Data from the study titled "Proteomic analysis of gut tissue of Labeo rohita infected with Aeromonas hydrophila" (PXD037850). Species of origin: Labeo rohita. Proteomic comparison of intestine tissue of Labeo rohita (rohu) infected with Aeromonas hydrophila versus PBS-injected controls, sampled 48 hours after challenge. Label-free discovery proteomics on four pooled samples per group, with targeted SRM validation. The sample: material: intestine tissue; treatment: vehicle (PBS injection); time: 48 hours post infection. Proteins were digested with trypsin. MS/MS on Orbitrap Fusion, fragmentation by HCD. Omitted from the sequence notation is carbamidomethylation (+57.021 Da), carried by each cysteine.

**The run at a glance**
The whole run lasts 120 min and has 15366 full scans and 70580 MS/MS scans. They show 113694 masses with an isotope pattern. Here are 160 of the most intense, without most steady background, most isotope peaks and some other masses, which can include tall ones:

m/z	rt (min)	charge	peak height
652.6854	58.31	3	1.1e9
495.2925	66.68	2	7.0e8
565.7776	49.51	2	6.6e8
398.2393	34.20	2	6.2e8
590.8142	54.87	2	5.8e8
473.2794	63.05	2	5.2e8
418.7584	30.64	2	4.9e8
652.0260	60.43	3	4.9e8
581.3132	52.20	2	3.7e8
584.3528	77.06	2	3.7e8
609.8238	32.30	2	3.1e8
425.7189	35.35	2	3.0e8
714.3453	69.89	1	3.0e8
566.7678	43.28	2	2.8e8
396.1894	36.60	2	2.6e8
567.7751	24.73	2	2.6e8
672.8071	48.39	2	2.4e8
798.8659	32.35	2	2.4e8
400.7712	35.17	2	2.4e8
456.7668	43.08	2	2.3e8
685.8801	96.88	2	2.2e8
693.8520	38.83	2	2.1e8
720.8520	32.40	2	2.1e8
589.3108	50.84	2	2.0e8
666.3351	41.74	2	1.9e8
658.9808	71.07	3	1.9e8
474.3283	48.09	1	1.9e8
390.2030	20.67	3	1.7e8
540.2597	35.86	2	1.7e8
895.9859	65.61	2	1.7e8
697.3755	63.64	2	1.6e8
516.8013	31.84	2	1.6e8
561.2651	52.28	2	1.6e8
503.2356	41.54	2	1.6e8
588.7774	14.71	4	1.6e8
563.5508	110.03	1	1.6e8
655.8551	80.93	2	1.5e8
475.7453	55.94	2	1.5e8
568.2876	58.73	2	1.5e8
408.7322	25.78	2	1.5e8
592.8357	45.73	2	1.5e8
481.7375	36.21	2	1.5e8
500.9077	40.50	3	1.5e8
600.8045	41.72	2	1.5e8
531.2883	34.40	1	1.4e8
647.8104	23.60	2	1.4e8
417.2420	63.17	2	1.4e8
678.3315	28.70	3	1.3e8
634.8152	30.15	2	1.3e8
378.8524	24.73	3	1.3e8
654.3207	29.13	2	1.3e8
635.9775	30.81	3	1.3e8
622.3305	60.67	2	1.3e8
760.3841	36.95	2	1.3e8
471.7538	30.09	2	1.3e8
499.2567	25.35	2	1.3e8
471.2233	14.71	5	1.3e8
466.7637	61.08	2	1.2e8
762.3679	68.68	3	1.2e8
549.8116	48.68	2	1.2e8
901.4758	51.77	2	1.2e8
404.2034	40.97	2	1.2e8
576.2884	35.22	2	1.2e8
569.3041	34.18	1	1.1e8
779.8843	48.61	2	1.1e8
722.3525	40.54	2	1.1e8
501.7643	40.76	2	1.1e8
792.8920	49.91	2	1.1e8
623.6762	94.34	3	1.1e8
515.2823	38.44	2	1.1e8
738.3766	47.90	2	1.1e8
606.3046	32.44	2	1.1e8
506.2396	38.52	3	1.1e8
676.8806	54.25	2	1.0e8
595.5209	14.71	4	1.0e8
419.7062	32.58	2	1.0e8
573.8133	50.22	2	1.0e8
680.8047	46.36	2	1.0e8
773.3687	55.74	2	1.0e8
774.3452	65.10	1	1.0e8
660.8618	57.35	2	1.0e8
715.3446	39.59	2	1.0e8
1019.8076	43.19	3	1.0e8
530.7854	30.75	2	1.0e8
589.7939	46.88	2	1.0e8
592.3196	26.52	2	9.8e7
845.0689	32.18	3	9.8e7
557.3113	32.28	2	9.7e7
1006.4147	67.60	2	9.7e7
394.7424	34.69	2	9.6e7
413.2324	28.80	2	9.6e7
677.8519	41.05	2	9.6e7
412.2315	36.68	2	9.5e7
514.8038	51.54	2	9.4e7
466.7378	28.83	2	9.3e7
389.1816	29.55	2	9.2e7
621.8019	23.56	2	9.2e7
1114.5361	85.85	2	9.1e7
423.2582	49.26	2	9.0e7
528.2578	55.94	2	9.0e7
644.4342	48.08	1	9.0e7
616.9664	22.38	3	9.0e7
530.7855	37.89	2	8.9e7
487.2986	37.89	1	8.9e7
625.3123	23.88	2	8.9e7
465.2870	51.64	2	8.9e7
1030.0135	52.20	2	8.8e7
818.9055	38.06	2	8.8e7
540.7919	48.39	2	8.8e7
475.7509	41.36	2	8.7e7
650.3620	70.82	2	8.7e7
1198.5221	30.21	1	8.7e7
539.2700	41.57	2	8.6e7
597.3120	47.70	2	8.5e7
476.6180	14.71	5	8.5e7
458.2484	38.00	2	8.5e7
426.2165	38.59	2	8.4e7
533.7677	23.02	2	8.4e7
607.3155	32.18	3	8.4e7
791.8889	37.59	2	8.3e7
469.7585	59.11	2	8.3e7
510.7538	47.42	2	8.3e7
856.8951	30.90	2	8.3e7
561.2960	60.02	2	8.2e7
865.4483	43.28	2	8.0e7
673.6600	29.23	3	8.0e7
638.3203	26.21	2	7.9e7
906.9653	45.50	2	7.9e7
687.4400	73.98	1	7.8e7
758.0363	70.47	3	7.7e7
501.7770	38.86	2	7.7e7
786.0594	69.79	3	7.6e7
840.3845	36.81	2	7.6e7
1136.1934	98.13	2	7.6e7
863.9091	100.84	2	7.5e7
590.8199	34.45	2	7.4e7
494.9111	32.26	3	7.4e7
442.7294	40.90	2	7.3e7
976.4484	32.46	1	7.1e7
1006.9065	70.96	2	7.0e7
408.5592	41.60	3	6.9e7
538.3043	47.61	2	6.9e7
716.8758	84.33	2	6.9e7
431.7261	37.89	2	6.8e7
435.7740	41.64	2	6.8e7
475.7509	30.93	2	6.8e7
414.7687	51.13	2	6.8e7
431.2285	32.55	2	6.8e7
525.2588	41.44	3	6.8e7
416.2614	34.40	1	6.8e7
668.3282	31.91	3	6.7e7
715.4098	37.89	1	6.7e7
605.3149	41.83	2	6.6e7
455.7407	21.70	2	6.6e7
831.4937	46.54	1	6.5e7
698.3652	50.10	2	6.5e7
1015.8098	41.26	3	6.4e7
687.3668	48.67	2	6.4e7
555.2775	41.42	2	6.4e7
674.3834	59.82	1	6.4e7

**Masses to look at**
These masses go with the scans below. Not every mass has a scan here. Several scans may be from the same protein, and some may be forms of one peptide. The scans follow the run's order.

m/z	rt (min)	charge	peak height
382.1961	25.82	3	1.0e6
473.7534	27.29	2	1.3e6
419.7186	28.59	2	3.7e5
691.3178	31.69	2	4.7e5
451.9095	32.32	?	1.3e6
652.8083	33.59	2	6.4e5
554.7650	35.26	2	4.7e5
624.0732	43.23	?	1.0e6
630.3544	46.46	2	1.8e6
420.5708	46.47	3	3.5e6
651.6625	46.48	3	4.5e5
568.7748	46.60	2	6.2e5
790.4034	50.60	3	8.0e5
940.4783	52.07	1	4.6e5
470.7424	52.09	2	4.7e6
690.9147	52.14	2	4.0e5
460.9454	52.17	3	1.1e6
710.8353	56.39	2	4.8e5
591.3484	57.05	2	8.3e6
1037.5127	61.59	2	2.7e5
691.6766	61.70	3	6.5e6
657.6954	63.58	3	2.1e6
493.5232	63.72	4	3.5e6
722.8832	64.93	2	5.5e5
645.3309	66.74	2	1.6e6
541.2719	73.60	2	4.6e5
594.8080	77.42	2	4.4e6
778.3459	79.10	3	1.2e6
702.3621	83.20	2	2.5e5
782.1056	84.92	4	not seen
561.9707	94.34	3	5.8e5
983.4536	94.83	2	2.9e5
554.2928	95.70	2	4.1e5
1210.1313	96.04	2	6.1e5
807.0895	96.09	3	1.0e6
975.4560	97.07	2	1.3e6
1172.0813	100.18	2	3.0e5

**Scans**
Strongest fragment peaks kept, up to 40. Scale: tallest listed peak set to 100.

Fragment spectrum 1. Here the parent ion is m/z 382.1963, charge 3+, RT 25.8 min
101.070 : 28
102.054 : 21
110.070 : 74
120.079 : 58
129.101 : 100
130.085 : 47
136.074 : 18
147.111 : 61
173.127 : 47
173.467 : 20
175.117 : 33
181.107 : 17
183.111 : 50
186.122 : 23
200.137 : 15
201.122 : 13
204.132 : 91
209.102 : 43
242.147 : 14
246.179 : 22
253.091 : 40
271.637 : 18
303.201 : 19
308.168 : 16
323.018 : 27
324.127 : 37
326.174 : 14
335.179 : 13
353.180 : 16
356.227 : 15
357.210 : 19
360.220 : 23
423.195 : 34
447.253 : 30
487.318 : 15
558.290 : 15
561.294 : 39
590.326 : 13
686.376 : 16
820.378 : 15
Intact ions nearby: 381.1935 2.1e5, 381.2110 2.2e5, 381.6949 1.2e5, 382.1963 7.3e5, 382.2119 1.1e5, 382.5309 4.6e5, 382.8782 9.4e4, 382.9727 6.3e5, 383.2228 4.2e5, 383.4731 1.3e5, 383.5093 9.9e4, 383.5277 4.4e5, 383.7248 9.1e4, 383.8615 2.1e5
Likeliest peptide: VAHDFQSGVGK 99%
What each peak is:
mz,ion
129.101,y1-H2O
204.132,y2
110.070,H immonium
147.111,y1
120.079,F immonium
130.085,y1-NH3
209.102,internal-AH
253.091,internal-HD
324.127,internal-AHD
423.195,b4
447.253,y5
101.070,Q immonium
186.122,y2-H2O
360.220,y4
303.201,y3
181.107,internal-AH-CO
353.180,y7-NH3++
308.168,b3
820.378,y8-NH3

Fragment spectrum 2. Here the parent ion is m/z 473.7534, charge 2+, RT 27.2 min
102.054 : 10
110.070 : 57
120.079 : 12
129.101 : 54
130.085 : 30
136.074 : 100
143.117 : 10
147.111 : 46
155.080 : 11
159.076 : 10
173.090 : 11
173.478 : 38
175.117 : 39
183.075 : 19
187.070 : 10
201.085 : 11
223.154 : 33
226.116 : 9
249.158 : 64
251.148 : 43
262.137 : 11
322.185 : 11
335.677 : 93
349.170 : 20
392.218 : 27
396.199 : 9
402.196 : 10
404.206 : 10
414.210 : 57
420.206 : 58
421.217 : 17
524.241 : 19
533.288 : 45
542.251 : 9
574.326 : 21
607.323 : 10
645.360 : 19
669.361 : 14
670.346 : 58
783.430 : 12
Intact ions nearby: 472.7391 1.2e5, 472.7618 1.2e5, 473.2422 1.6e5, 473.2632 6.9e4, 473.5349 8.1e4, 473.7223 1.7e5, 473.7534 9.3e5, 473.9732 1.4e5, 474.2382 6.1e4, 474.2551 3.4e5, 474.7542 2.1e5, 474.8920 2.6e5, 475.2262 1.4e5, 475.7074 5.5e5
Likeliest peptide: YLHIASDK 99%
What each peak is:
mz,ion
136.074,Y immonium
335.677,y6++
249.158,a2
420.206,y4
670.346,y6
414.210,b3
110.070,H immonium
129.101,y1-H2O
147.111,y1
533.288,y5
251.148,internal-LH
223.154,internal-LH-CO
130.085,y1-NH3
392.218,y7++
349.170,y3
783.430,y7
262.137,y2
322.185,internal-HIA
402.196,y4-H2O
159.076,internal-AS
396.199,b3-H2O

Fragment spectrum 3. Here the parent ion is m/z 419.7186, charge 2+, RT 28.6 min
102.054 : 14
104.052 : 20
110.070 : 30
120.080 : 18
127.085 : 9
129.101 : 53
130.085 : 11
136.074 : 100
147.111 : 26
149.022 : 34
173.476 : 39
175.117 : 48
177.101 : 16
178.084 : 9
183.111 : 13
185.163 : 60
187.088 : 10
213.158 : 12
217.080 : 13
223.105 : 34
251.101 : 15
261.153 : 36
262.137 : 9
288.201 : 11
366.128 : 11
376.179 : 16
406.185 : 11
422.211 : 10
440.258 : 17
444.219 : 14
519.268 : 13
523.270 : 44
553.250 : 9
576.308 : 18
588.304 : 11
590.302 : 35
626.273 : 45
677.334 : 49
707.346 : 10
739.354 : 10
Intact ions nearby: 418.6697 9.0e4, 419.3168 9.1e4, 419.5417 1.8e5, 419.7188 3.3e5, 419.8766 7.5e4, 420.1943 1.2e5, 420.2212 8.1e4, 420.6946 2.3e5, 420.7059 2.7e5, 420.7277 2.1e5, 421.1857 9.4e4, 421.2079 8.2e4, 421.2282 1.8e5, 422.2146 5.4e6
Likeliest peptide: VLSYDNK 99%
What each peak is:
mz,ion
136.074,Y immonium
185.163,a2
129.101,y1-H2O
626.273,y5
261.153,y2
147.111,y1
376.179,y3
213.158,b2
130.085,y1-NH3
366.128,internal-SYD
739.354,y6

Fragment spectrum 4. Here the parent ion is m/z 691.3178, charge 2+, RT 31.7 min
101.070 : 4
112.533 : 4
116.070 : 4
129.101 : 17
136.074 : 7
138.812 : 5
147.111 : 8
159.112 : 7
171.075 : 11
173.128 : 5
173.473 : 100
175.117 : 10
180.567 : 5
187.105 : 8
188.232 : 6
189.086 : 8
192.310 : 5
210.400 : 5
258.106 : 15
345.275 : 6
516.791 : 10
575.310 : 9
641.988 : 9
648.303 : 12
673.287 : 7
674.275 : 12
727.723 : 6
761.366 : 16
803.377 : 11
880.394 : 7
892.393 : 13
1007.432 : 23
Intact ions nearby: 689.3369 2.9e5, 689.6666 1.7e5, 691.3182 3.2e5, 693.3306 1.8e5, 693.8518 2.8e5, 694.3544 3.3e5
Likeliest peptide: STSVDMGEGTAAQK 90%
What each peak is:
mz,ion
1007.432,y10
129.101,y1-H2O
761.366,y8
258.106,b3-H2O
892.393,y9
171.075,b2-H2O
575.310,y6
189.086,b2
147.111,y1
101.070,Q immonium

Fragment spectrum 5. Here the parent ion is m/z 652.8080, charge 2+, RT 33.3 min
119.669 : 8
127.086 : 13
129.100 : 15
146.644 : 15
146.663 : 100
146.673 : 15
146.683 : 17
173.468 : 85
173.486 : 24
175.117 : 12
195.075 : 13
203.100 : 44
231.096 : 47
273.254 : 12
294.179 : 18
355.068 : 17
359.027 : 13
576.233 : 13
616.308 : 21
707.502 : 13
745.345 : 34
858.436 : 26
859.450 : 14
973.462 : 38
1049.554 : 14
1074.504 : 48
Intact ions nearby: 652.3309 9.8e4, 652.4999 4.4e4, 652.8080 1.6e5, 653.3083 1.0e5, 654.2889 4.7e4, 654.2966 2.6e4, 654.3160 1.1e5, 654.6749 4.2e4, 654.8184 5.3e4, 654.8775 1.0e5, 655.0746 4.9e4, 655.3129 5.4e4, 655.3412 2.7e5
Likeliest peptide: TETDLENQAAGR 99%
What each peak is:
mz,ion
1074.504,y10
231.096,b2
203.100,a2
973.462,y9
745.345,y7
858.436,y8
616.308,y6
175.117,y1

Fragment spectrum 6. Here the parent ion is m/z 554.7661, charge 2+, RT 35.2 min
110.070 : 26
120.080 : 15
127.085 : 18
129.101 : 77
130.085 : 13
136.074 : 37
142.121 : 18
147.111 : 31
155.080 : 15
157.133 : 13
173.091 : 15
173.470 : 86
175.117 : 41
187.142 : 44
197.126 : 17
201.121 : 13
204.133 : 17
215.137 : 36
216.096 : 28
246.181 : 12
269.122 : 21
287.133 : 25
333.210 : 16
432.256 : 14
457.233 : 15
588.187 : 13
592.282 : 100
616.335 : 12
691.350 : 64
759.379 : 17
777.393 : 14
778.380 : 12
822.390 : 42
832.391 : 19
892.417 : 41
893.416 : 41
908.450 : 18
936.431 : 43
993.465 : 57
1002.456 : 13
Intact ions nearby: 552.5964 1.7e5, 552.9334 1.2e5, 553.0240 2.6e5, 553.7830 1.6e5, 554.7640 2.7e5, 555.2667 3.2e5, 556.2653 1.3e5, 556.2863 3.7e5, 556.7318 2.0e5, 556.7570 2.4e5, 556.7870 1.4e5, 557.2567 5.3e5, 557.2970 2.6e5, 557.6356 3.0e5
Likeliest peptide: ATNMVCSAVR 99%
What each peak is:
mz,ion
592.282,y5
691.350,y6
936.431,y8
822.390,y7
175.117,y1
287.133,b3
269.122,b3-H2O
155.080,b2-H2O
173.091,b2
432.256,y4

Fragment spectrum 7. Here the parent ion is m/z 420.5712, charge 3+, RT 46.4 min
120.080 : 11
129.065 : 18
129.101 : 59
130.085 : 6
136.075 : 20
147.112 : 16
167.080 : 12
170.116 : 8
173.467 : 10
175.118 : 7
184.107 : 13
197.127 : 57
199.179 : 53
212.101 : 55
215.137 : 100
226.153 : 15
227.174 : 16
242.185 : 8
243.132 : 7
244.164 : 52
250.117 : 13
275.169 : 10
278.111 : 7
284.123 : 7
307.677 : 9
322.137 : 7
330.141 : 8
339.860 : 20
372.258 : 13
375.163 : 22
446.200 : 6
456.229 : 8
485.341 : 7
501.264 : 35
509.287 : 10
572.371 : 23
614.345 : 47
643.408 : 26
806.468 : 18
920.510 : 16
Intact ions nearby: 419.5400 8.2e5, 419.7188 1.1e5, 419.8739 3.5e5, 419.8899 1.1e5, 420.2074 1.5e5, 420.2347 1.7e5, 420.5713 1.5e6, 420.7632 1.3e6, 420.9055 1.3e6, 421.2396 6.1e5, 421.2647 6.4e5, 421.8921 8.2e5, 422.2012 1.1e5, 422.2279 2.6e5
Likeliest peptide: EIPNYASLKPK 99%
What each peak is:
mz,ion
215.137,a2
129.101,y1-H2O
244.164,y2
643.408,y6
572.371,y5
375.163,internal-PNY
339.860,y9+++
136.075,Y immonium
806.468,y7
920.510,y8
147.112,y1
226.153,y2-H2O
372.258,y3
509.287,y9++
322.137,internal-YAS
243.132,b2
485.341,y4
130.085,y1-NH3
446.200,internal-PNYA

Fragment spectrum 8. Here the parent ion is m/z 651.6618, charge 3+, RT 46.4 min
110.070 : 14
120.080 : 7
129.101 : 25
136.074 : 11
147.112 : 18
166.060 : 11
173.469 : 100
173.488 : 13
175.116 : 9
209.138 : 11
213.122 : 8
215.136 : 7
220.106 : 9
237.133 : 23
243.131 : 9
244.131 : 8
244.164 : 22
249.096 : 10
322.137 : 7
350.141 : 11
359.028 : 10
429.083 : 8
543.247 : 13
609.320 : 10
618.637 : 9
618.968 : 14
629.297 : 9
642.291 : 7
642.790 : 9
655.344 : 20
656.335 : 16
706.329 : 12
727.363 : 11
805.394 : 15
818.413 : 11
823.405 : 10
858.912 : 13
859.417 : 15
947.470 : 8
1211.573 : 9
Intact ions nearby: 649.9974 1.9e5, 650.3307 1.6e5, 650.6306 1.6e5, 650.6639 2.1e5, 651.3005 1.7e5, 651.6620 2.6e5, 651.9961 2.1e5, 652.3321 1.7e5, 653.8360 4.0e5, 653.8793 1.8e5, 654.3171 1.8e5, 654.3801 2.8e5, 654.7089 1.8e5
Likeliest peptide: VHATGYITSSFKDDGNLK 90%
What each peak is:
mz,ion
129.101,y1-H2O
237.133,b2
147.112,y1
859.417,y16++ iso1
618.968,y17+++ iso1
110.070,H immonium
858.912,y16++
136.074,Y immonium
209.138,a2
823.405,y15++
1211.573,y11
618.637,y17+++
629.297,b6
120.080,F immonium
322.137,internal-TGY

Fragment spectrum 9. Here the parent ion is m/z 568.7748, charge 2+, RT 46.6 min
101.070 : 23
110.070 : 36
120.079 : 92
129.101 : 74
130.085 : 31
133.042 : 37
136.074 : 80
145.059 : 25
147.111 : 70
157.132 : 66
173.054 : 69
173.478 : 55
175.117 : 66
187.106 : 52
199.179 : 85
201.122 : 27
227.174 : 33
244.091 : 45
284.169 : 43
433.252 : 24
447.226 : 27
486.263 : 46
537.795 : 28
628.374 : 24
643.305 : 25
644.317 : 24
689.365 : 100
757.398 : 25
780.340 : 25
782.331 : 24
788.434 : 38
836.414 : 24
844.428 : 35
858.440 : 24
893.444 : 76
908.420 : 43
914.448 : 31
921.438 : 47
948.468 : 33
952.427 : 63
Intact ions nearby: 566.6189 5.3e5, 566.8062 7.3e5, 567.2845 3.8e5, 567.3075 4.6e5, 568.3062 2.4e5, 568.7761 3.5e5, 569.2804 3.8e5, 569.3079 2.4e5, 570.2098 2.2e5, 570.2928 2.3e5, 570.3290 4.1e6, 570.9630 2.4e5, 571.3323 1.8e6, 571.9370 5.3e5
Likeliest peptide: DGAGFEYLHK 99%
What each peak is:
mz,ion
120.079,F immonium
136.074,Y immonium
893.444,y7
129.101,y1-H2O
147.111,y1
173.054,b2
244.091,b3
284.169,y2
110.070,H immonium
130.085,y1-NH3
447.226,y7++
145.059,a2

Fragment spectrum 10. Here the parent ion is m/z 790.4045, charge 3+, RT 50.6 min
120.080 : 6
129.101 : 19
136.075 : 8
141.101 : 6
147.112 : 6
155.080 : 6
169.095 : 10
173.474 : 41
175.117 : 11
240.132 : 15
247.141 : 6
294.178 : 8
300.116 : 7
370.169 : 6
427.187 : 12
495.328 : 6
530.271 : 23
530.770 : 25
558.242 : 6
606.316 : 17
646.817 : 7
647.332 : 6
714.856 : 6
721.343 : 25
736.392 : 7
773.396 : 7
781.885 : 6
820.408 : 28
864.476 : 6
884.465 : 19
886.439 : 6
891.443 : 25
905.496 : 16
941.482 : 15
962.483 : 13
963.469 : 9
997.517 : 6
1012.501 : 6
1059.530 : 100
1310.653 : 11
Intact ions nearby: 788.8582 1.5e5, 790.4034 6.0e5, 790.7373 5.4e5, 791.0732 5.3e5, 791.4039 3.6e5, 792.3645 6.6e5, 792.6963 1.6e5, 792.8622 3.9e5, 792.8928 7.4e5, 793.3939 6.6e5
Likeliest peptide: DTTEKPLVGPGSQPAAVDSSSAVR 90%
What each peak is:
mz,ion
1059.530,y11
820.408,y8
530.770,y11++ iso1
721.343,y7
891.443,y9
530.271,y11++
884.465,b8
606.316,y6
240.132,internal-PAA
941.482,b9
962.483,y10
1310.653,b13
175.117,y1
169.095,internal-PA
300.116,b3-H2O
646.817,b13-H2O++
155.080,internal-GP
370.169,internal-PGSQ
558.242,b5-NH3
714.856,y15++
141.101,internal-PA-CO

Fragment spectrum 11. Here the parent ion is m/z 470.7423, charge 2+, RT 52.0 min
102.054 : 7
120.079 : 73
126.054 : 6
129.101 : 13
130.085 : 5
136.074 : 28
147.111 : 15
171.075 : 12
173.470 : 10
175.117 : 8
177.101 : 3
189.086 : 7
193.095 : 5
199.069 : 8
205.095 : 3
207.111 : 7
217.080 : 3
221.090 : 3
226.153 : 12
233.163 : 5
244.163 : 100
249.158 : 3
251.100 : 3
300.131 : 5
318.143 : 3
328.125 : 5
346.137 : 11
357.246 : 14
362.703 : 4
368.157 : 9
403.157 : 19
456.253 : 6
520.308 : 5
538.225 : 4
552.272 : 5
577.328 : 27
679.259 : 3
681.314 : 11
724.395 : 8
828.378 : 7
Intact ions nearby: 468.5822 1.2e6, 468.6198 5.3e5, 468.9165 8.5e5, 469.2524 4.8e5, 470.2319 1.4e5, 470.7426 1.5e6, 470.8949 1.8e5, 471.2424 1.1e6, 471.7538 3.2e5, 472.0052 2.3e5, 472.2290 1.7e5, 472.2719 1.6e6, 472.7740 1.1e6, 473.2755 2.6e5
Likeliest peptide: ESFGYIPK 99%
What each peak is:
mz,ion
244.163,y2
120.079,F immonium
136.074,Y immonium
577.328,y5
403.157,b4-H2O
147.111,y1
357.246,y3
129.101,y1-H2O
226.153,y2-H2O
346.137,b3-H2O
368.157,internal-FGY
724.395,y6
199.069,b2-H2O
189.086,a2
102.054,a1
130.085,y1-NH3
520.308,y4
193.095,internal-GY-CO
362.703,y6++
205.095,internal-FG
221.090,internal-GY
217.080,b2
177.101,internal-FG-CO

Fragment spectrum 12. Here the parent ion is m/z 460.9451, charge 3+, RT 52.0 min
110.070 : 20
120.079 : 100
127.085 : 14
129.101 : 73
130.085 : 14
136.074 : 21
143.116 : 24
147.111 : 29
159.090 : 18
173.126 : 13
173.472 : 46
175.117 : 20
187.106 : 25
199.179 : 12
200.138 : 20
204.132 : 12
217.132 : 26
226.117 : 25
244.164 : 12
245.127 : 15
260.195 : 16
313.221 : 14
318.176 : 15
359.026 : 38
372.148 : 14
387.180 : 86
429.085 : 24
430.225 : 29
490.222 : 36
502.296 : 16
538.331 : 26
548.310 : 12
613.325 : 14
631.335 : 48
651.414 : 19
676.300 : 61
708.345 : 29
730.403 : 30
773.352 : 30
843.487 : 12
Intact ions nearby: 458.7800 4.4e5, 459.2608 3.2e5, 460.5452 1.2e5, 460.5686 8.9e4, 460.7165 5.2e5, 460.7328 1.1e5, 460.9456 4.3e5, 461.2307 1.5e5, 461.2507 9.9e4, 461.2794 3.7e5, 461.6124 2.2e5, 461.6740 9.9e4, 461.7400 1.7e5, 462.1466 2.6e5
Likeliest peptide: AKIPQLVENQLK 99%
What each peak is:
mz,ion
129.101,y1-H2O
631.335,y5
730.403,y6
147.111,y1
538.331,b5
200.138,b2
651.414,b6
260.195,y2
502.296,y4
130.085,y1-NH3
613.325,y5-H2O
313.221,b3
372.148,internal-ENQ
843.487,y7

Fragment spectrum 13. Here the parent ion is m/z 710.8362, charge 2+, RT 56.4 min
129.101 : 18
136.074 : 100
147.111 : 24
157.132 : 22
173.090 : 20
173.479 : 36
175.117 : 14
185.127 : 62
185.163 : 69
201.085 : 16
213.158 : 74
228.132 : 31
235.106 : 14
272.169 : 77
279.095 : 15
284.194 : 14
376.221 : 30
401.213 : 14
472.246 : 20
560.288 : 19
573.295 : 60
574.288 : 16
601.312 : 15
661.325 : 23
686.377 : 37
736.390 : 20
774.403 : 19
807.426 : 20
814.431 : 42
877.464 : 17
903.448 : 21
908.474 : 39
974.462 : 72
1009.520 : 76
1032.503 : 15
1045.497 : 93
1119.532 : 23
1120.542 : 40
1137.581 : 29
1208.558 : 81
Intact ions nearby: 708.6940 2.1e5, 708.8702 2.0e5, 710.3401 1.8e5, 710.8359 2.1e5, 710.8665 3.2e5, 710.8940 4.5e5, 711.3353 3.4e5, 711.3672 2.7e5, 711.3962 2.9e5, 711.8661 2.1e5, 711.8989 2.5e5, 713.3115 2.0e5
Likeliest peptide: EATSEEIDWAAAK 90%
What each peak is:
mz,ion
147.111,y1
1119.532,y10
661.325,y6
903.448,y8
173.090,a2
774.403,y7
129.101,y1-H2O
201.085,b2
1032.503,y9
Further peaks fit a co-eluting peptide: VLYACQLTAEPR [z=2] - y1 175.117, b2 213.158, y2 272.169, b3 376.221, y3 401.213, y4 472.246, y5 573.295, y6 686.377, y7 814.431, y8 974.462, y9 1045.497, y10 1208.558

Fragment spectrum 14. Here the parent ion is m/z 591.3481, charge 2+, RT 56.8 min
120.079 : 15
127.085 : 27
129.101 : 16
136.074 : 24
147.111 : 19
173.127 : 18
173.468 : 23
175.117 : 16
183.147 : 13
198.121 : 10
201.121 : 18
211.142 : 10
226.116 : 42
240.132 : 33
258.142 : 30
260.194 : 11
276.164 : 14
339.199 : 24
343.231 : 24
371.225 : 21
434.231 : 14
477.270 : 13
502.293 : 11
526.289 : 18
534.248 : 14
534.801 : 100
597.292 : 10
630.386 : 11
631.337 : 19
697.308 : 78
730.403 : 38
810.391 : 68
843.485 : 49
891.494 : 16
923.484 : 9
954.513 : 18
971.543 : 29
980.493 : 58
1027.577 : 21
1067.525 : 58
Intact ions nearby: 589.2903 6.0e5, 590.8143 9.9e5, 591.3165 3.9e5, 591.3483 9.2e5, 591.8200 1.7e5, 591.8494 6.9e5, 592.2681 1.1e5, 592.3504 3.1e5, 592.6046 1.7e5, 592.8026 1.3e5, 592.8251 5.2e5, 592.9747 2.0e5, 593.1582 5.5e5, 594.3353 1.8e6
Compared with scan 12, this peptide measures about 199.13 Da lighter. The peaks in common include that scan's y1, y2, y4, y5, y6 and y7. Shifted by that mass: that scan's b5 to 339.199 (b3 here).
Likeliest peptide: IPQLVENQLK 99%
What each peak is:
mz,ion
534.801,y9++
843.485,y7
730.403,y6
971.543,y8
339.199,b3
371.225,y3-NH3
147.111,y1
631.337,y5
526.289,y9-NH3++
954.513,y8-NH3
129.101,y1-H2O
183.147,a2
477.270,y8-H2O++
260.194,y2
502.293,y4
211.142,b2
Further peaks fit a co-eluting peptide: ISGLIYEETR [z=2] - y1 175.117, b2 201.121, b3 258.142, y2 276.164, y4 534.248, y5 697.308, y6 810.391, y8 980.493, y9 1067.525

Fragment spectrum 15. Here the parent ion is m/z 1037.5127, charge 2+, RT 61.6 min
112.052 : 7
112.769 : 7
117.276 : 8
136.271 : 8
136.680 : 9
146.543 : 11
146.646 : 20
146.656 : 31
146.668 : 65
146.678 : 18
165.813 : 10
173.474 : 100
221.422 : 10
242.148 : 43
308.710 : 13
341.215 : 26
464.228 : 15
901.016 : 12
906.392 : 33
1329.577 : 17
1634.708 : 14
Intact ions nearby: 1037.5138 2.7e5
Likeliest peptide: LQVVSFAGDHLPESESTEK as its M+1 isotope 60%
What each peak is:
mz,ion
242.148,b2
906.392,y8
341.215,b3
464.228,y4

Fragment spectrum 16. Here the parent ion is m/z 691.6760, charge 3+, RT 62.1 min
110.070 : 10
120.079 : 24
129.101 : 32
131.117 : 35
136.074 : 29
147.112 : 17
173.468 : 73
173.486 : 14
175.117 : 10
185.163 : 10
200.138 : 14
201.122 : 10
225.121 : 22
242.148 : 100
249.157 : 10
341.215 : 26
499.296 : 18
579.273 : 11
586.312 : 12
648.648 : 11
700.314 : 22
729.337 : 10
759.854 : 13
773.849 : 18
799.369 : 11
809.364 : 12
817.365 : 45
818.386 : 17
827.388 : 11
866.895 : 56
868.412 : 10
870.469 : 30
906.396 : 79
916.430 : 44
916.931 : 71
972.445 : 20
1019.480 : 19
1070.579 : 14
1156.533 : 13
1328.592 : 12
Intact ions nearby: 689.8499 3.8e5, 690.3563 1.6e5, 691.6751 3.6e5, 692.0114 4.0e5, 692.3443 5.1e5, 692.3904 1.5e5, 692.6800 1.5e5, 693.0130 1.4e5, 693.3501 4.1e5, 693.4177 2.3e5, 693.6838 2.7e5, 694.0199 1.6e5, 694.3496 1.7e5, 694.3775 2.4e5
Likeliest peptide: LQVVSFAGDHLPESESTEK 99%
What each peak is:
mz,ion
242.148,b2
906.396,y8
916.931,y17++ iso1
866.895,y16++
817.365,y15++
916.430,y17++
129.101,y1-H2O
341.215,b3
120.079,F immonium
225.121,b2-NH3
700.314,y13++
1019.480,y9
773.849,y14++
147.112,y1
1156.533,y10
1328.592,y12
110.070,H immonium

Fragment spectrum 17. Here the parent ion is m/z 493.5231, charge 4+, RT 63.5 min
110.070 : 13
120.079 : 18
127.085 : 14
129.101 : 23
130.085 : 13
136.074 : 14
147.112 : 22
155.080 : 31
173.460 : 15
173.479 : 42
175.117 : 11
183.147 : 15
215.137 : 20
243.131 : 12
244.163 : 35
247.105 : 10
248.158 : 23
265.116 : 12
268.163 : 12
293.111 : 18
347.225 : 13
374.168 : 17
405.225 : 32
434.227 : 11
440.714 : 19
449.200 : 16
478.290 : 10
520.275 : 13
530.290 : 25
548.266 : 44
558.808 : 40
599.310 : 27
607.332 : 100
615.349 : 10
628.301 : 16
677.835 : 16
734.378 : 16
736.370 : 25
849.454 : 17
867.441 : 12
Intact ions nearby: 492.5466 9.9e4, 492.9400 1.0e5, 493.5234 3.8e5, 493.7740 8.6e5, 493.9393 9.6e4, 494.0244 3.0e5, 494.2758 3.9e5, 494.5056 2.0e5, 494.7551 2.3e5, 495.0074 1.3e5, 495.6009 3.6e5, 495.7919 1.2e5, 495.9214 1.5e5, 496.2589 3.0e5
Likeliest peptide: EYVVGPLPGPLLHHDVTK 99%
What each peak is:
mz,ion
607.332,y11++
548.266,b5
558.808,y10++
405.225,y11+++
155.080,internal-GP
599.310,y5
736.370,y6
129.101,y1-H2O
248.158,y2
147.112,y1
293.111,b2
849.454,y7
374.168,b3-H2O
136.074,Y immonium
127.085,internal-GP-CO
110.070,H immonium
130.085,y1-NH3
347.225,y3
520.275,a5
268.163,internal-GPL
265.116,a2

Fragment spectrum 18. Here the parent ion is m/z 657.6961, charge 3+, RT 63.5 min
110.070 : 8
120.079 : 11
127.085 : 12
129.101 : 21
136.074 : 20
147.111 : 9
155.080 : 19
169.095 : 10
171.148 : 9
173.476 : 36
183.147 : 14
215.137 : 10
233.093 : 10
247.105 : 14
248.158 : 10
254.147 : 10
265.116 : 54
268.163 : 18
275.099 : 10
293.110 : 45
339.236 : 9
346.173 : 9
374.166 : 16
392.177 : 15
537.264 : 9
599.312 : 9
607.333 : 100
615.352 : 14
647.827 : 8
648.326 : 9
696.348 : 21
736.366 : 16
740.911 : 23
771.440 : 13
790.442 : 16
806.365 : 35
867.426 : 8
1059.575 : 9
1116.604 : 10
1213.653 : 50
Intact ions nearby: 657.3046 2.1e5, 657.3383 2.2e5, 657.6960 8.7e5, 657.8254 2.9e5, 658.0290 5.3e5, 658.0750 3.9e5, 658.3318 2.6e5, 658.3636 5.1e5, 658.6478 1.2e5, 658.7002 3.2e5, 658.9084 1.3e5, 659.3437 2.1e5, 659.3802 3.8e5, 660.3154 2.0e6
Same neutral mass as scan 17, at another charge and at about the same time. The peaks in common include scan 17's b2, y1, y2, y5, y6 and y11++.
Likeliest peptide: EYVVGPLPGPLLHHDVTK 99%
What each peak is:
mz,ion
607.333,y11++
265.116,a2
1213.653,y11
293.110,b2
740.911,y14++
129.101,y1-H2O
136.074,Y immonium
155.080,internal-GP
268.163,internal-GPL
790.442,y15++
736.366,y6
374.166,b3-H2O
392.177,b3
615.352,internal-PGPLLH
127.085,internal-GP-CO
254.147,internal-VGP
248.158,y2
1116.604,y10
275.099,b2-H2O
147.111,y1
599.312,y5
1059.575,y9
110.070,H immonium

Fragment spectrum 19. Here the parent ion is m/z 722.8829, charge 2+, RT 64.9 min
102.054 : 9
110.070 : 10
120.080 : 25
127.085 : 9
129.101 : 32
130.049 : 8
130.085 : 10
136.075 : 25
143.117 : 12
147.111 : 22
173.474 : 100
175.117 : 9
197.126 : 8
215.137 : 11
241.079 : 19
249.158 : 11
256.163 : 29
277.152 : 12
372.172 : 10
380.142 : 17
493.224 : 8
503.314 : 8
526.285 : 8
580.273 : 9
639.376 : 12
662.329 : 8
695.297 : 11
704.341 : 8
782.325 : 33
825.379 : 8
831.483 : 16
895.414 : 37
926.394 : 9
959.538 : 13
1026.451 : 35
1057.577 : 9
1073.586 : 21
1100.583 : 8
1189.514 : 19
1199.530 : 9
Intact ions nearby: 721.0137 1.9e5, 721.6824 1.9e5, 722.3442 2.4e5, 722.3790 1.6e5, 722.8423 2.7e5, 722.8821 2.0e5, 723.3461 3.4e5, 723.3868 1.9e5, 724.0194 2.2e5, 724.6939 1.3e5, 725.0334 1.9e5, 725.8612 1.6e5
Likeliest peptide: (+42.01)-SEINQTQVASVVK 99%
What each peak is:
mz,ion
129.101,y1-H2O
147.111,y1
1073.586,y10
241.079,b2-H2O
831.483,y8
959.538,y9
130.085,y1-NH3
372.172,b3
102.054,a1
503.314,y5
130.049,b1
Further peaks fit a co-eluting peptide: AALYMISDASGSMK [z=2] - b3 256.163, y6 580.273, y7 695.297, y8 782.325, y9 895.414, y10 1026.451, y11 1189.514

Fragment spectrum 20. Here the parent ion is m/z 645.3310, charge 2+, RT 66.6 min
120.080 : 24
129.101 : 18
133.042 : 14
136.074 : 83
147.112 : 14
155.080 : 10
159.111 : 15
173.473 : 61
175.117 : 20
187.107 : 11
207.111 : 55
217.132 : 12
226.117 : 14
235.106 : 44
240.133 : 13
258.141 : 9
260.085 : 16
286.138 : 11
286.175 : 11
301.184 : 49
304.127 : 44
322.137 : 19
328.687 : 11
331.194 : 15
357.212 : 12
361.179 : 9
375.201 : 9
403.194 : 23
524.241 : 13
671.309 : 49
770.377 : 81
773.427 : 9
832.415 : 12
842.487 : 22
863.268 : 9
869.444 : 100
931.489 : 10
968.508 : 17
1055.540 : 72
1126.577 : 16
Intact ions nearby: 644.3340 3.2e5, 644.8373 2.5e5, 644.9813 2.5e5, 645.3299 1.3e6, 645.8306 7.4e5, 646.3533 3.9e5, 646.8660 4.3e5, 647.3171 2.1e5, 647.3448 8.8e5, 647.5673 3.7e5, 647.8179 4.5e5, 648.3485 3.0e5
Likeliest peptide: YASVVVFYGER 99%
What each peak is:
mz,ion
869.444,y7
136.074,Y immonium
770.377,y6
1055.540,y9
207.111,a2
671.309,y5
235.106,b2
304.127,b3-H2O
120.080,F immonium
403.194,b4-H2O
175.117,y1
322.137,b3
968.508,y8
1126.577,y10
159.111,internal-SV-CO
524.241,y4
240.133,internal-ASV-H2O
357.212,internal-ASVV
187.107,internal-SV
286.175,internal-SVV
361.179,y3
258.141,internal-ASV

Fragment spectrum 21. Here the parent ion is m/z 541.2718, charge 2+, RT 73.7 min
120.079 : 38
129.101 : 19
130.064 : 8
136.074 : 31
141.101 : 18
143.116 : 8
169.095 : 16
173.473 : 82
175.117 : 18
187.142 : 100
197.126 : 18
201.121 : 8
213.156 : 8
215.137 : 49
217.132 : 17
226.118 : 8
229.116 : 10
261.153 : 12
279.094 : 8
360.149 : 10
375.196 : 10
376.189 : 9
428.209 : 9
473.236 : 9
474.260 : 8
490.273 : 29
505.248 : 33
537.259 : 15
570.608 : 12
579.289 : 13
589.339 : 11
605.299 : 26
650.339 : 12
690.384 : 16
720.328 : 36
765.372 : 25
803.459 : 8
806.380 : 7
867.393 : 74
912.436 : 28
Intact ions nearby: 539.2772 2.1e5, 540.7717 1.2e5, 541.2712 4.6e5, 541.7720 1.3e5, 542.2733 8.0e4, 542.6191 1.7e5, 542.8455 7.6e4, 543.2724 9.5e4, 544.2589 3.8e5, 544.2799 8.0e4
Likeliest peptide: TLFDMVAER 99%
What each peak is:
mz,ion
187.142,a2
867.393,y7
215.137,b2
120.079,F immonium
720.328,y6
605.299,y5
197.126,b2-H2O
175.117,y1
375.196,y3
474.260,y4

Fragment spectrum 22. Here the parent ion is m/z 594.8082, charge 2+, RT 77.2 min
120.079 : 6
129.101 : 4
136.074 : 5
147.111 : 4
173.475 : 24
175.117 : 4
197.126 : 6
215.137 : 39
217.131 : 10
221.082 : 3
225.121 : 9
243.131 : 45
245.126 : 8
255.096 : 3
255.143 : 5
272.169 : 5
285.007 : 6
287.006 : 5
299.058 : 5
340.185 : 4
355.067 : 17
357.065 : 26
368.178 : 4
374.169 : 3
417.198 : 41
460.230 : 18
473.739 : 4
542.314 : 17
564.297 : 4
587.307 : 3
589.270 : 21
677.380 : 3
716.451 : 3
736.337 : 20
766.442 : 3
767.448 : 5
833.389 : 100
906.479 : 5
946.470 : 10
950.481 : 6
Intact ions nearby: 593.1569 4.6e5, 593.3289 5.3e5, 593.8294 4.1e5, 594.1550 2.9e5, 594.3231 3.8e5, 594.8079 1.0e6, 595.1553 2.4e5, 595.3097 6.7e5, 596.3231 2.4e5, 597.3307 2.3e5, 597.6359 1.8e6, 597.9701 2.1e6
Likeliest peptide: ELLPFEGMPR 99%
What each peak is:
mz,ion
833.389,y7
243.131,b2
417.198,y7++
215.137,a2
589.270,y5
736.337,y6
460.230,y4
946.470,y8
217.131,internal-PF-CO
225.121,b2-H2O
245.126,internal-PF
120.079,F immonium
272.169,y2
255.143,y2-NH3
473.739,y8++
175.117,y1
374.169,internal-PFE

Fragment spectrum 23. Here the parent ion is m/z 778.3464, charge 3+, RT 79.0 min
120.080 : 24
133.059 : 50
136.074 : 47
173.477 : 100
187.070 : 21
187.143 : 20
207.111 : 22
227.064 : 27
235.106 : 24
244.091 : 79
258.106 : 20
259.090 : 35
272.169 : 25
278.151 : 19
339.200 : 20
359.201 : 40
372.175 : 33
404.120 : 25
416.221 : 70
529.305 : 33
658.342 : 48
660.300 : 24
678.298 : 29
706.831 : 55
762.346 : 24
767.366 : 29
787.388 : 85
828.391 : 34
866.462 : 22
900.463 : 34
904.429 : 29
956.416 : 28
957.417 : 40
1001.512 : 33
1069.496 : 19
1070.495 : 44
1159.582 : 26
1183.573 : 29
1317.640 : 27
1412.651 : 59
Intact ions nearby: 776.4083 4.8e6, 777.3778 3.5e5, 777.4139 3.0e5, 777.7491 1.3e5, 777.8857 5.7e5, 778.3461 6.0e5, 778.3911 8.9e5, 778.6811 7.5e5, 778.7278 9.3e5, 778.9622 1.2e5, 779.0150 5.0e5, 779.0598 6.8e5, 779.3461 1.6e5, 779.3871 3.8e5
Likeliest peptide: DQCSSTLEPFTYHGFEGVMK 90%
What each peak is:
mz,ion
244.091,b2
1412.651,y12
706.831,y12++
136.074,Y immonium
904.429,y8
767.366,y7
227.064,b2-NH3
404.120,b3
762.346,y13-H2O++
120.080,F immonium
278.151,y2
Further peaks fit a co-eluting peptide: YASGLGEPLQGTGTTLEELGSPR [z=3] - b2 235.106, y2 272.169, y3 359.201, y4 416.221, y5 529.305, y6 658.342, b7 678.298, y7 787.388, y9 1001.512, y11 1159.582

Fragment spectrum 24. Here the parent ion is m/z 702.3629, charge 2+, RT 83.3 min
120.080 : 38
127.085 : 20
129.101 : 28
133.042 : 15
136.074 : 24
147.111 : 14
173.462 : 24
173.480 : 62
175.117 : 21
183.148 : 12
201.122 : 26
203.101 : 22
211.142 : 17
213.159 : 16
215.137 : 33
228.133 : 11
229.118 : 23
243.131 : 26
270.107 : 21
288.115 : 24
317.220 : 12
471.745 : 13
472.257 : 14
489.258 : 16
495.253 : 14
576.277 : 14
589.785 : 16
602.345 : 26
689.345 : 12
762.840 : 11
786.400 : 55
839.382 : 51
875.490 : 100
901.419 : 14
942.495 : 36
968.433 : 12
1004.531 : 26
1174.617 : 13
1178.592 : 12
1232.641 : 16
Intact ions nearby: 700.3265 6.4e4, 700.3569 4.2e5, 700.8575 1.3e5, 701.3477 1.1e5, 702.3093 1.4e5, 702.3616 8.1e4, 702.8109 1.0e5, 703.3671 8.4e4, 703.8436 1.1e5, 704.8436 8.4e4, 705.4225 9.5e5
Likeliest peptide: ELLFDPLGTNER 90%
What each peak is:
mz,ion
786.400,y7
120.080,F immonium
215.137,a2
243.131,b2
175.117,y1
901.419,y8
689.345,y6

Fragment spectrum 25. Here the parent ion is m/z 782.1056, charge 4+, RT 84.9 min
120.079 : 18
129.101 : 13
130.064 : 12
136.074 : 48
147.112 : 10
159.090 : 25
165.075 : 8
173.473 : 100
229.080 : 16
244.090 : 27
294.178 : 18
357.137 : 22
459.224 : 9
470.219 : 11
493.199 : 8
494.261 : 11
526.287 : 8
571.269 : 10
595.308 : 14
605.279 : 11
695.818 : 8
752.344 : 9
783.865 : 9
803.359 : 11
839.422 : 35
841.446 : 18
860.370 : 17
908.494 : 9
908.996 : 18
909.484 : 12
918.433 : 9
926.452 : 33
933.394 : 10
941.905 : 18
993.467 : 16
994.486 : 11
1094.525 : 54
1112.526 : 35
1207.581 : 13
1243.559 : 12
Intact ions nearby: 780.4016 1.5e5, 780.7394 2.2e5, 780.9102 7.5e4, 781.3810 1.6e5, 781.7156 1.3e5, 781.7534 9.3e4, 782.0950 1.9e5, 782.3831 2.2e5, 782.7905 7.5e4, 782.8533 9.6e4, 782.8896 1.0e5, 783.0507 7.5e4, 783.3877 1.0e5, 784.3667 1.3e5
Likeliest peptide: HKDNEQTSSSLYSQNYMWSPFVDFSK 90%
What each peak is:
mz,ion
1094.525,y9-H2O
136.074,Y immonium
1112.526,y9
839.422,y7
926.452,y8
244.090,internal-NE
159.090,W immonium
120.079,F immonium
941.905,b16++
860.370,b15++
595.308,y5
129.101,y1-H2O
1243.559,y10
605.279,b11-H2O++
803.359,b14++
933.394,b16-NH3++
147.112,y1
752.344,b6
493.199,internal-YSQN
695.818,b12++

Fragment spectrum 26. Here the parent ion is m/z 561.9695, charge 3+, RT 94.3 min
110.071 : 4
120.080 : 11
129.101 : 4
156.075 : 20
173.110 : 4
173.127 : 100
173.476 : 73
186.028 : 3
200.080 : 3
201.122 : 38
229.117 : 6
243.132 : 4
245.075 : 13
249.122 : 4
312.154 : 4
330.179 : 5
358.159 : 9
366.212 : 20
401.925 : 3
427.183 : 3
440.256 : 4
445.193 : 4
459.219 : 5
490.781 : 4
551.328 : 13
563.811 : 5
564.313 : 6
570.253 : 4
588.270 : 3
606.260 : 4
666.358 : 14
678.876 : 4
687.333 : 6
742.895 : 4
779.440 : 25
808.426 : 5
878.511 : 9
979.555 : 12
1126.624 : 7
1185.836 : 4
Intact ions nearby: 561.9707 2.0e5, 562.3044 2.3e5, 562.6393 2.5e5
Likeliest peptide: SLEDIFTVLDGKPIH 99%
What each peak is:
mz,ion
173.127,a2
201.122,b2
779.440,y7
366.212,y3
156.075,y1
666.358,y6
245.075,internal-ED
551.328,y5
979.555,y9
120.080,F immonium
358.159,internal-LED
878.511,y8
1126.624,y10
564.313,y10++ iso1
687.333,b6-H2O
229.117,internal-DI
563.811,y10++
110.071,H immonium
243.132,internal-LE
312.154,b3-H2O
249.122,internal-FT
445.193,b4
427.183,b4-H2O

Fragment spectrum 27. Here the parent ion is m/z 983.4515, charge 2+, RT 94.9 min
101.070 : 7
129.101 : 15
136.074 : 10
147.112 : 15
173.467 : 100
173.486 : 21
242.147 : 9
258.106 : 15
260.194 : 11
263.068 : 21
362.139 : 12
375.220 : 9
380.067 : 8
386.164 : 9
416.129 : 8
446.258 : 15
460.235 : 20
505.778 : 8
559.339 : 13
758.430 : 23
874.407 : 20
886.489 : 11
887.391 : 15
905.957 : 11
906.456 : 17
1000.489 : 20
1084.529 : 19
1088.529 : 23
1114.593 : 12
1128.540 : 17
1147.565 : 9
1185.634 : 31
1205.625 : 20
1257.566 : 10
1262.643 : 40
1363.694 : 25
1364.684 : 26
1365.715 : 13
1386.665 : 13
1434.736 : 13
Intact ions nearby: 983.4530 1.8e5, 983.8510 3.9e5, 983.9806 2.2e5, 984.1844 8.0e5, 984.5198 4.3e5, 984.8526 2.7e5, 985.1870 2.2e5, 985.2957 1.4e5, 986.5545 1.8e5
Likeliest peptide: DM(+15.99)VYEEVPLPWMPSEK 90%
What each peak is:
mz,ion
263.068,b2
874.407,y7
460.235,y4
1084.529,y9
147.112,y1
129.101,y1-H2O
362.139,b3
136.074,Y immonium
Further peaks fit a co-eluting peptide: ASTDSAATGPISDMFNIIR [z=2] - y10 1205.625, y11 1262.643, y12 1363.694, y13 1434.736

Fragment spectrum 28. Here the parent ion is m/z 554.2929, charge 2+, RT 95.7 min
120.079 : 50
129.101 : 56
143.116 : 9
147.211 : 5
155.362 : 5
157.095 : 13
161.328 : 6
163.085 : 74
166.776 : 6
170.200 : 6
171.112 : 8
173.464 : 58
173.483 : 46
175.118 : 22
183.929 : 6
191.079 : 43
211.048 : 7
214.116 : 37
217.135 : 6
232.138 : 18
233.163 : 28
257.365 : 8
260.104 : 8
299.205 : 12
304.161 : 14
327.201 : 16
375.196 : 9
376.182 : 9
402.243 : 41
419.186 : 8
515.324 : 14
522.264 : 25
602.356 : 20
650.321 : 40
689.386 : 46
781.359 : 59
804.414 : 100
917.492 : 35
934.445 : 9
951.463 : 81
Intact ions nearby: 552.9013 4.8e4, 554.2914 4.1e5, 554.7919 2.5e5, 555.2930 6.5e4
Likeliest peptide: (+43.01)-FLDSSIGIGR 90%
What each peak is:
mz,ion
804.414,y8
163.085,a1
120.079,F immonium
689.386,y7
191.079,b1
402.243,y4
917.492,y9
175.118,y1
602.356,y6
232.138,y2
515.324,y5
304.161,b2
143.116,internal-IG-CO
419.186,b3
171.112,internal-IG

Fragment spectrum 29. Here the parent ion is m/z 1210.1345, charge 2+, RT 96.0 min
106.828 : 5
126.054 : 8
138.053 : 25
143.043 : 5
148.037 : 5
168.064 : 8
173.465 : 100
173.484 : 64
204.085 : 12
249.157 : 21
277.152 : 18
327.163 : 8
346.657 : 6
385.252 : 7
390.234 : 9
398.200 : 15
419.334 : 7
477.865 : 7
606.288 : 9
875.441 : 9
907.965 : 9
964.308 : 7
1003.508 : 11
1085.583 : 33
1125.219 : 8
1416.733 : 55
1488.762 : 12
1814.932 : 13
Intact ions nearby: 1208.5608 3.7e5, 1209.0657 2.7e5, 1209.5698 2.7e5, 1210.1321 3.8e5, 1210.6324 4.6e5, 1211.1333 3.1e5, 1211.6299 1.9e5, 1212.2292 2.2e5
Likeliest peptide: YILTDPTQAPSFPLGVLTSENR 90%
What each peak is:
mz,ion
1416.733,y13
1085.583,y10
249.157,a2
277.152,b2
398.200,internal-PTQA
1003.508,b9
875.441,y8
390.234,b3
327.163,internal-PTQ

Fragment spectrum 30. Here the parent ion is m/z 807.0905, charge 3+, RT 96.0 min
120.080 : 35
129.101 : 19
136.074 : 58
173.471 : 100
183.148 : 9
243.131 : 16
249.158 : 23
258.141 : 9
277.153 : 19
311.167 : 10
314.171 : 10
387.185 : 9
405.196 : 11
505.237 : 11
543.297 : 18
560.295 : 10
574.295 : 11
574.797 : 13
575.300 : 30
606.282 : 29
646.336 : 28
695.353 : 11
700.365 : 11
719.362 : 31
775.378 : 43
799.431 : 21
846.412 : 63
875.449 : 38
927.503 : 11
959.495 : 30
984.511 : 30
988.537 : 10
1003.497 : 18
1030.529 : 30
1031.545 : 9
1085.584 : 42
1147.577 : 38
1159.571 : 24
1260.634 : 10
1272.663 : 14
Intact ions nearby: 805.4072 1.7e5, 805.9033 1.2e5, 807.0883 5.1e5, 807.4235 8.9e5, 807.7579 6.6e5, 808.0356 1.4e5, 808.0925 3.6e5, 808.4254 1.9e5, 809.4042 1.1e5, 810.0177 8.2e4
The same neutral mass as scan 29, at another charge and at about the same time. Shared peaks include scan 29's b2, b9, y8 and y10.
Likeliest peptide: YILTDPTQAPSFPLGVLTSENR 90%
What each peak is:
mz,ion
136.074,Y immonium
1085.584,y10
875.449,y8
120.080,F immonium
719.362,y6
606.282,y5
249.158,a2
277.153,b2
543.297,y10++
1003.497,b9
700.365,y13-NH3++
505.237,y4
988.537,y9

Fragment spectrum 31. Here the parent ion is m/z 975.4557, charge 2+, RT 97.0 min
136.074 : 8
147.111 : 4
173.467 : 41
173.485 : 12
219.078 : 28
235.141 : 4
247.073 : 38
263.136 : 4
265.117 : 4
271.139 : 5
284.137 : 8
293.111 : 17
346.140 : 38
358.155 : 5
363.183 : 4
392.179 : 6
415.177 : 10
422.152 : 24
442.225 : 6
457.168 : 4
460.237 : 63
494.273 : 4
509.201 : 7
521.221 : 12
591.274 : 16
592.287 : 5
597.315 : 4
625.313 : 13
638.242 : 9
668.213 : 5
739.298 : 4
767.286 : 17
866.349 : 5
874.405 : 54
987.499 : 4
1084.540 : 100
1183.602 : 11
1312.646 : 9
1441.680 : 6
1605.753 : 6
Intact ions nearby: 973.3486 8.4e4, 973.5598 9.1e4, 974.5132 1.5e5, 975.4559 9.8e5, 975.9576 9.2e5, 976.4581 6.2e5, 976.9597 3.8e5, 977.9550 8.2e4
Against scan 27, the neutral mass is about 15.99 Da lighter. Shared peaks include scan 27's y1, y4, y7 and y9. Shifted by that mass: that scan's b2 to 247.073, b3 to 346.140.
Likeliest peptide: DMVYEEVPLPWMPSEK 99%
What each peak is:
mz,ion
1084.540,y9
460.237,y4
874.405,y7
247.073,b2
346.140,b3
219.078,a2
422.152,internal-YEE
293.111,internal-YE
767.286,b6
591.274,y5
625.313,internal-PLPWM
521.221,internal-VYEE
1183.602,y10
415.177,internal-PWM
1312.646,y11
638.242,b5
136.074,Y immonium
284.137,internal-PW
509.201,b4
1441.680,y12
392.179,internal-VYE
442.225,y4-H2O
866.349,b7
358.155,internal-EEV
235.141,internal-VY-CO
265.117,internal-YE-CO
494.273,internal-PLPW
363.183,y3
263.136,internal-VY
147.111,y1

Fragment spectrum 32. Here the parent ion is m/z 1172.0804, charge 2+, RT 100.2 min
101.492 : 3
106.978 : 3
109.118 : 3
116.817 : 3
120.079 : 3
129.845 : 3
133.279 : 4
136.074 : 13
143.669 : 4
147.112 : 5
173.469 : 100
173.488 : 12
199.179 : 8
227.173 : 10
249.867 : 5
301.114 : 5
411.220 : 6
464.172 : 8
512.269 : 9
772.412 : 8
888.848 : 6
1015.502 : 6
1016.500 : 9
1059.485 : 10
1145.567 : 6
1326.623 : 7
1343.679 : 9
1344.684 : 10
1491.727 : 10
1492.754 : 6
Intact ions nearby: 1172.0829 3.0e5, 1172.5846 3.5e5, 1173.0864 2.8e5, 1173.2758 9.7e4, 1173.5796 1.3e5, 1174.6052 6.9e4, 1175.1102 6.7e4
Likeliest peptide: LLYN(+0.98)GQYFNTINEFLTTYK 60%; LLYNGQYFN(+0.98)TINEFLTTYK 15%
The peaks do not settle the modification site.
What each peak is for the leading candidate:
mz,ion
136.074,Y immonium
1344.684,y11 iso1
227.173,b2
512.269,y4
1343.679,y11
199.179,a2
772.412,y6
464.172,internal-YN(+0.98)GQ
1015.502,y8
411.220,y3
301.114,internal-N(+0.98)GQ
147.112,y1
120.079,F immonium

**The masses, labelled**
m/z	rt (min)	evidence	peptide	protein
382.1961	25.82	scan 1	VAHDFQSGVGK	Carnitine O-palmitoyltransferase 2, mitochondrial (A0ABQ8MFU7)
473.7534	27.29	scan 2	YLHIASDK	Amine oxidase (A0A498NNS7)
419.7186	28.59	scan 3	VLSYDNK	Delta(14)-sterol reductase LBR (A0ABQ8LN83)
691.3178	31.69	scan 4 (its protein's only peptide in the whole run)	STSVDMGEGTAAQK	E3 ubiquitin-protein ligase rnf213-alpha (A0ABQ8M0Z0) (rests on one peptide)
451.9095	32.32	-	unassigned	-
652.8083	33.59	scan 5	TETDLENQAAGR	Delta(14)-sterol reductase LBR (A0ABQ8LN83)
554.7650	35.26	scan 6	ATNMVCSAVR	Carnitine O-palmitoyltransferase 2, mitochondrial (A0ABQ8MFU7)
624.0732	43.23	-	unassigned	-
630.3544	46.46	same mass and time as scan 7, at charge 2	EIPNYASLKPK	Amine oxidase (A0A498NNS7)
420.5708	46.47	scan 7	EIPNYASLKPK	Amine oxidase (A0A498NNS7)
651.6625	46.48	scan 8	VHATGYITSSFKDDGNLK	Amine oxidase (A0A498NNS7)
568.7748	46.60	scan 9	DGAGFEYLHK	Carnitine O-palmitoyltransferase 2, mitochondrial (A0ABQ8MFU7)
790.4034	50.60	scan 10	DTTEKPLVGPGSQPAAVDSSSAVR	Carnitine O-palmitoyltransferase 2, mitochondrial (A0ABQ8MFU7)
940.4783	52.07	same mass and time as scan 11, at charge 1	ESFGYIPK	Amine oxidase (A0A498NNS7)
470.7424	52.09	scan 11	ESFGYIPK	Amine oxidase (A0A498NNS7)
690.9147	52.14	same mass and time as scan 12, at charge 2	AKIPQLVENQLK	Amine oxidase (A0A498NNS7)
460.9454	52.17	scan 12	AKIPQLVENQLK	Amine oxidase (A0A498NNS7)
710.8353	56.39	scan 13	EATSEEIDWAAAK	Cytosolic 5'-nucleotidase 1B (A0ABQ8LM97)
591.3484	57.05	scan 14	IPQLVENQLK	Amine oxidase (A0A498NNS7)
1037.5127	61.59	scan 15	LQVVSFAGDHLPESESTEK as its M+1 isotope (uncertain)	Amine oxidase (A0A498NNS7), if the peptide is right
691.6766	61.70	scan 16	LQVVSFAGDHLPESESTEK	Amine oxidase (A0A498NNS7)
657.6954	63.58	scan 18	EYVVGPLPGPLLHHDVTK	Amine oxidase (A0A498NNS7)
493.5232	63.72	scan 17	EYVVGPLPGPLLHHDVTK	Amine oxidase (A0A498NNS7)
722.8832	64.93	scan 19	(+42.01)-SEINQTQVASVVK	Cytosolic 5'-nucleotidase 1B (A0ABQ8LM97)
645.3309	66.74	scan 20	YASVVVFYGER	Amine oxidase (A0A498NNS7)
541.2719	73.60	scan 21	TLFDMVAER	Cytosolic 5'-nucleotidase 1B (A0ABQ8LM97)
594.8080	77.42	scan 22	ELLPFEGMPR	Amine oxidase (A0A498NNS7)
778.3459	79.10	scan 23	DQCSSTLEPFTYHGFEGVMK	Amine oxidase (A0A498NNS7)
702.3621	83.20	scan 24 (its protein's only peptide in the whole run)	ELLFDPLGTNER	Zinc finger CCCH domain-containing protein 7B (A0ABQ8M8D2) (rests on one peptide)
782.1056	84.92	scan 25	HKDNEQTSSSLYSQNYMWSPFVDFSK	Amine oxidase (A0A498NNS7)
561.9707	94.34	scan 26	SLEDIFTVLDGKPIH	Carnitine O-palmitoyltransferase 2, mitochondrial (A0ABQ8MFU7)
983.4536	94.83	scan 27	DM(+15.99)VYEEVPLPWMPSEK	Amine oxidase (A0A498NNS7)
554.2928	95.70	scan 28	(+43.01)-FLDSSIGIGR	Amine oxidase (A0A498NNS7)
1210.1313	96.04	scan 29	YILTDPTQAPSFPLGVLTSENR	Carnitine O-palmitoyltransferase 2, mitochondrial (A0ABQ8MFU7)
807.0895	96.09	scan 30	YILTDPTQAPSFPLGVLTSENR	Carnitine O-palmitoyltransferase 2, mitochondrial (A0ABQ8MFU7)
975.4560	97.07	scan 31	DMVYEEVPLPWMPSEK	Amine oxidase (A0A498NNS7)
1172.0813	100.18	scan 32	LLYN(+0.98)GQYFNTINEFLTTYK (uncertain)	Amine oxidase (A0A498NNS7), if the peptide is right

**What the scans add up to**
- Scans 1, 6, 9, 10, 26, 29 and 30: 6 peptides of Carnitine O-palmitoyltransferase 2, mitochondrial (H4Q32_007404, A0ABQ8MFU7). These scans cover residues 41-50, 96-106, 165-174, 288-309, 403-426 and 656-670 of its 670 residues.
- Scans 2, 7, 8, 11, 12, 14, 16, 17, 18, 20, 22, 23, 25, 27, 28 and 31: 14 peptides of Amine oxidase (ROHU_015415, A0A498NNS7). These scans cover residues 82-92, 97-114, 154-161, 164-173, 248-258, 337-346, 442-459, 496-523, 539-546, 558-576, 590-615 and 698-717 of its 719 residues. Scans 15 and 32 may belong here too.
- Scans 3 and 5: 2 peptides of Delta(14)-sterol reductase LBR (H4Q32_014970, A0ABQ8LN83). These scans cover residues 27-33 and 150-161 of its 610 residues.
- Scans 13, 19 and 21: 3 peptides of Cytosolic 5'-nucleotidase 1B (H4Q32_014522, A0ABQ8LM97). These scans cover residues 2-14, 16-28 and 56-64 of its 364 residues.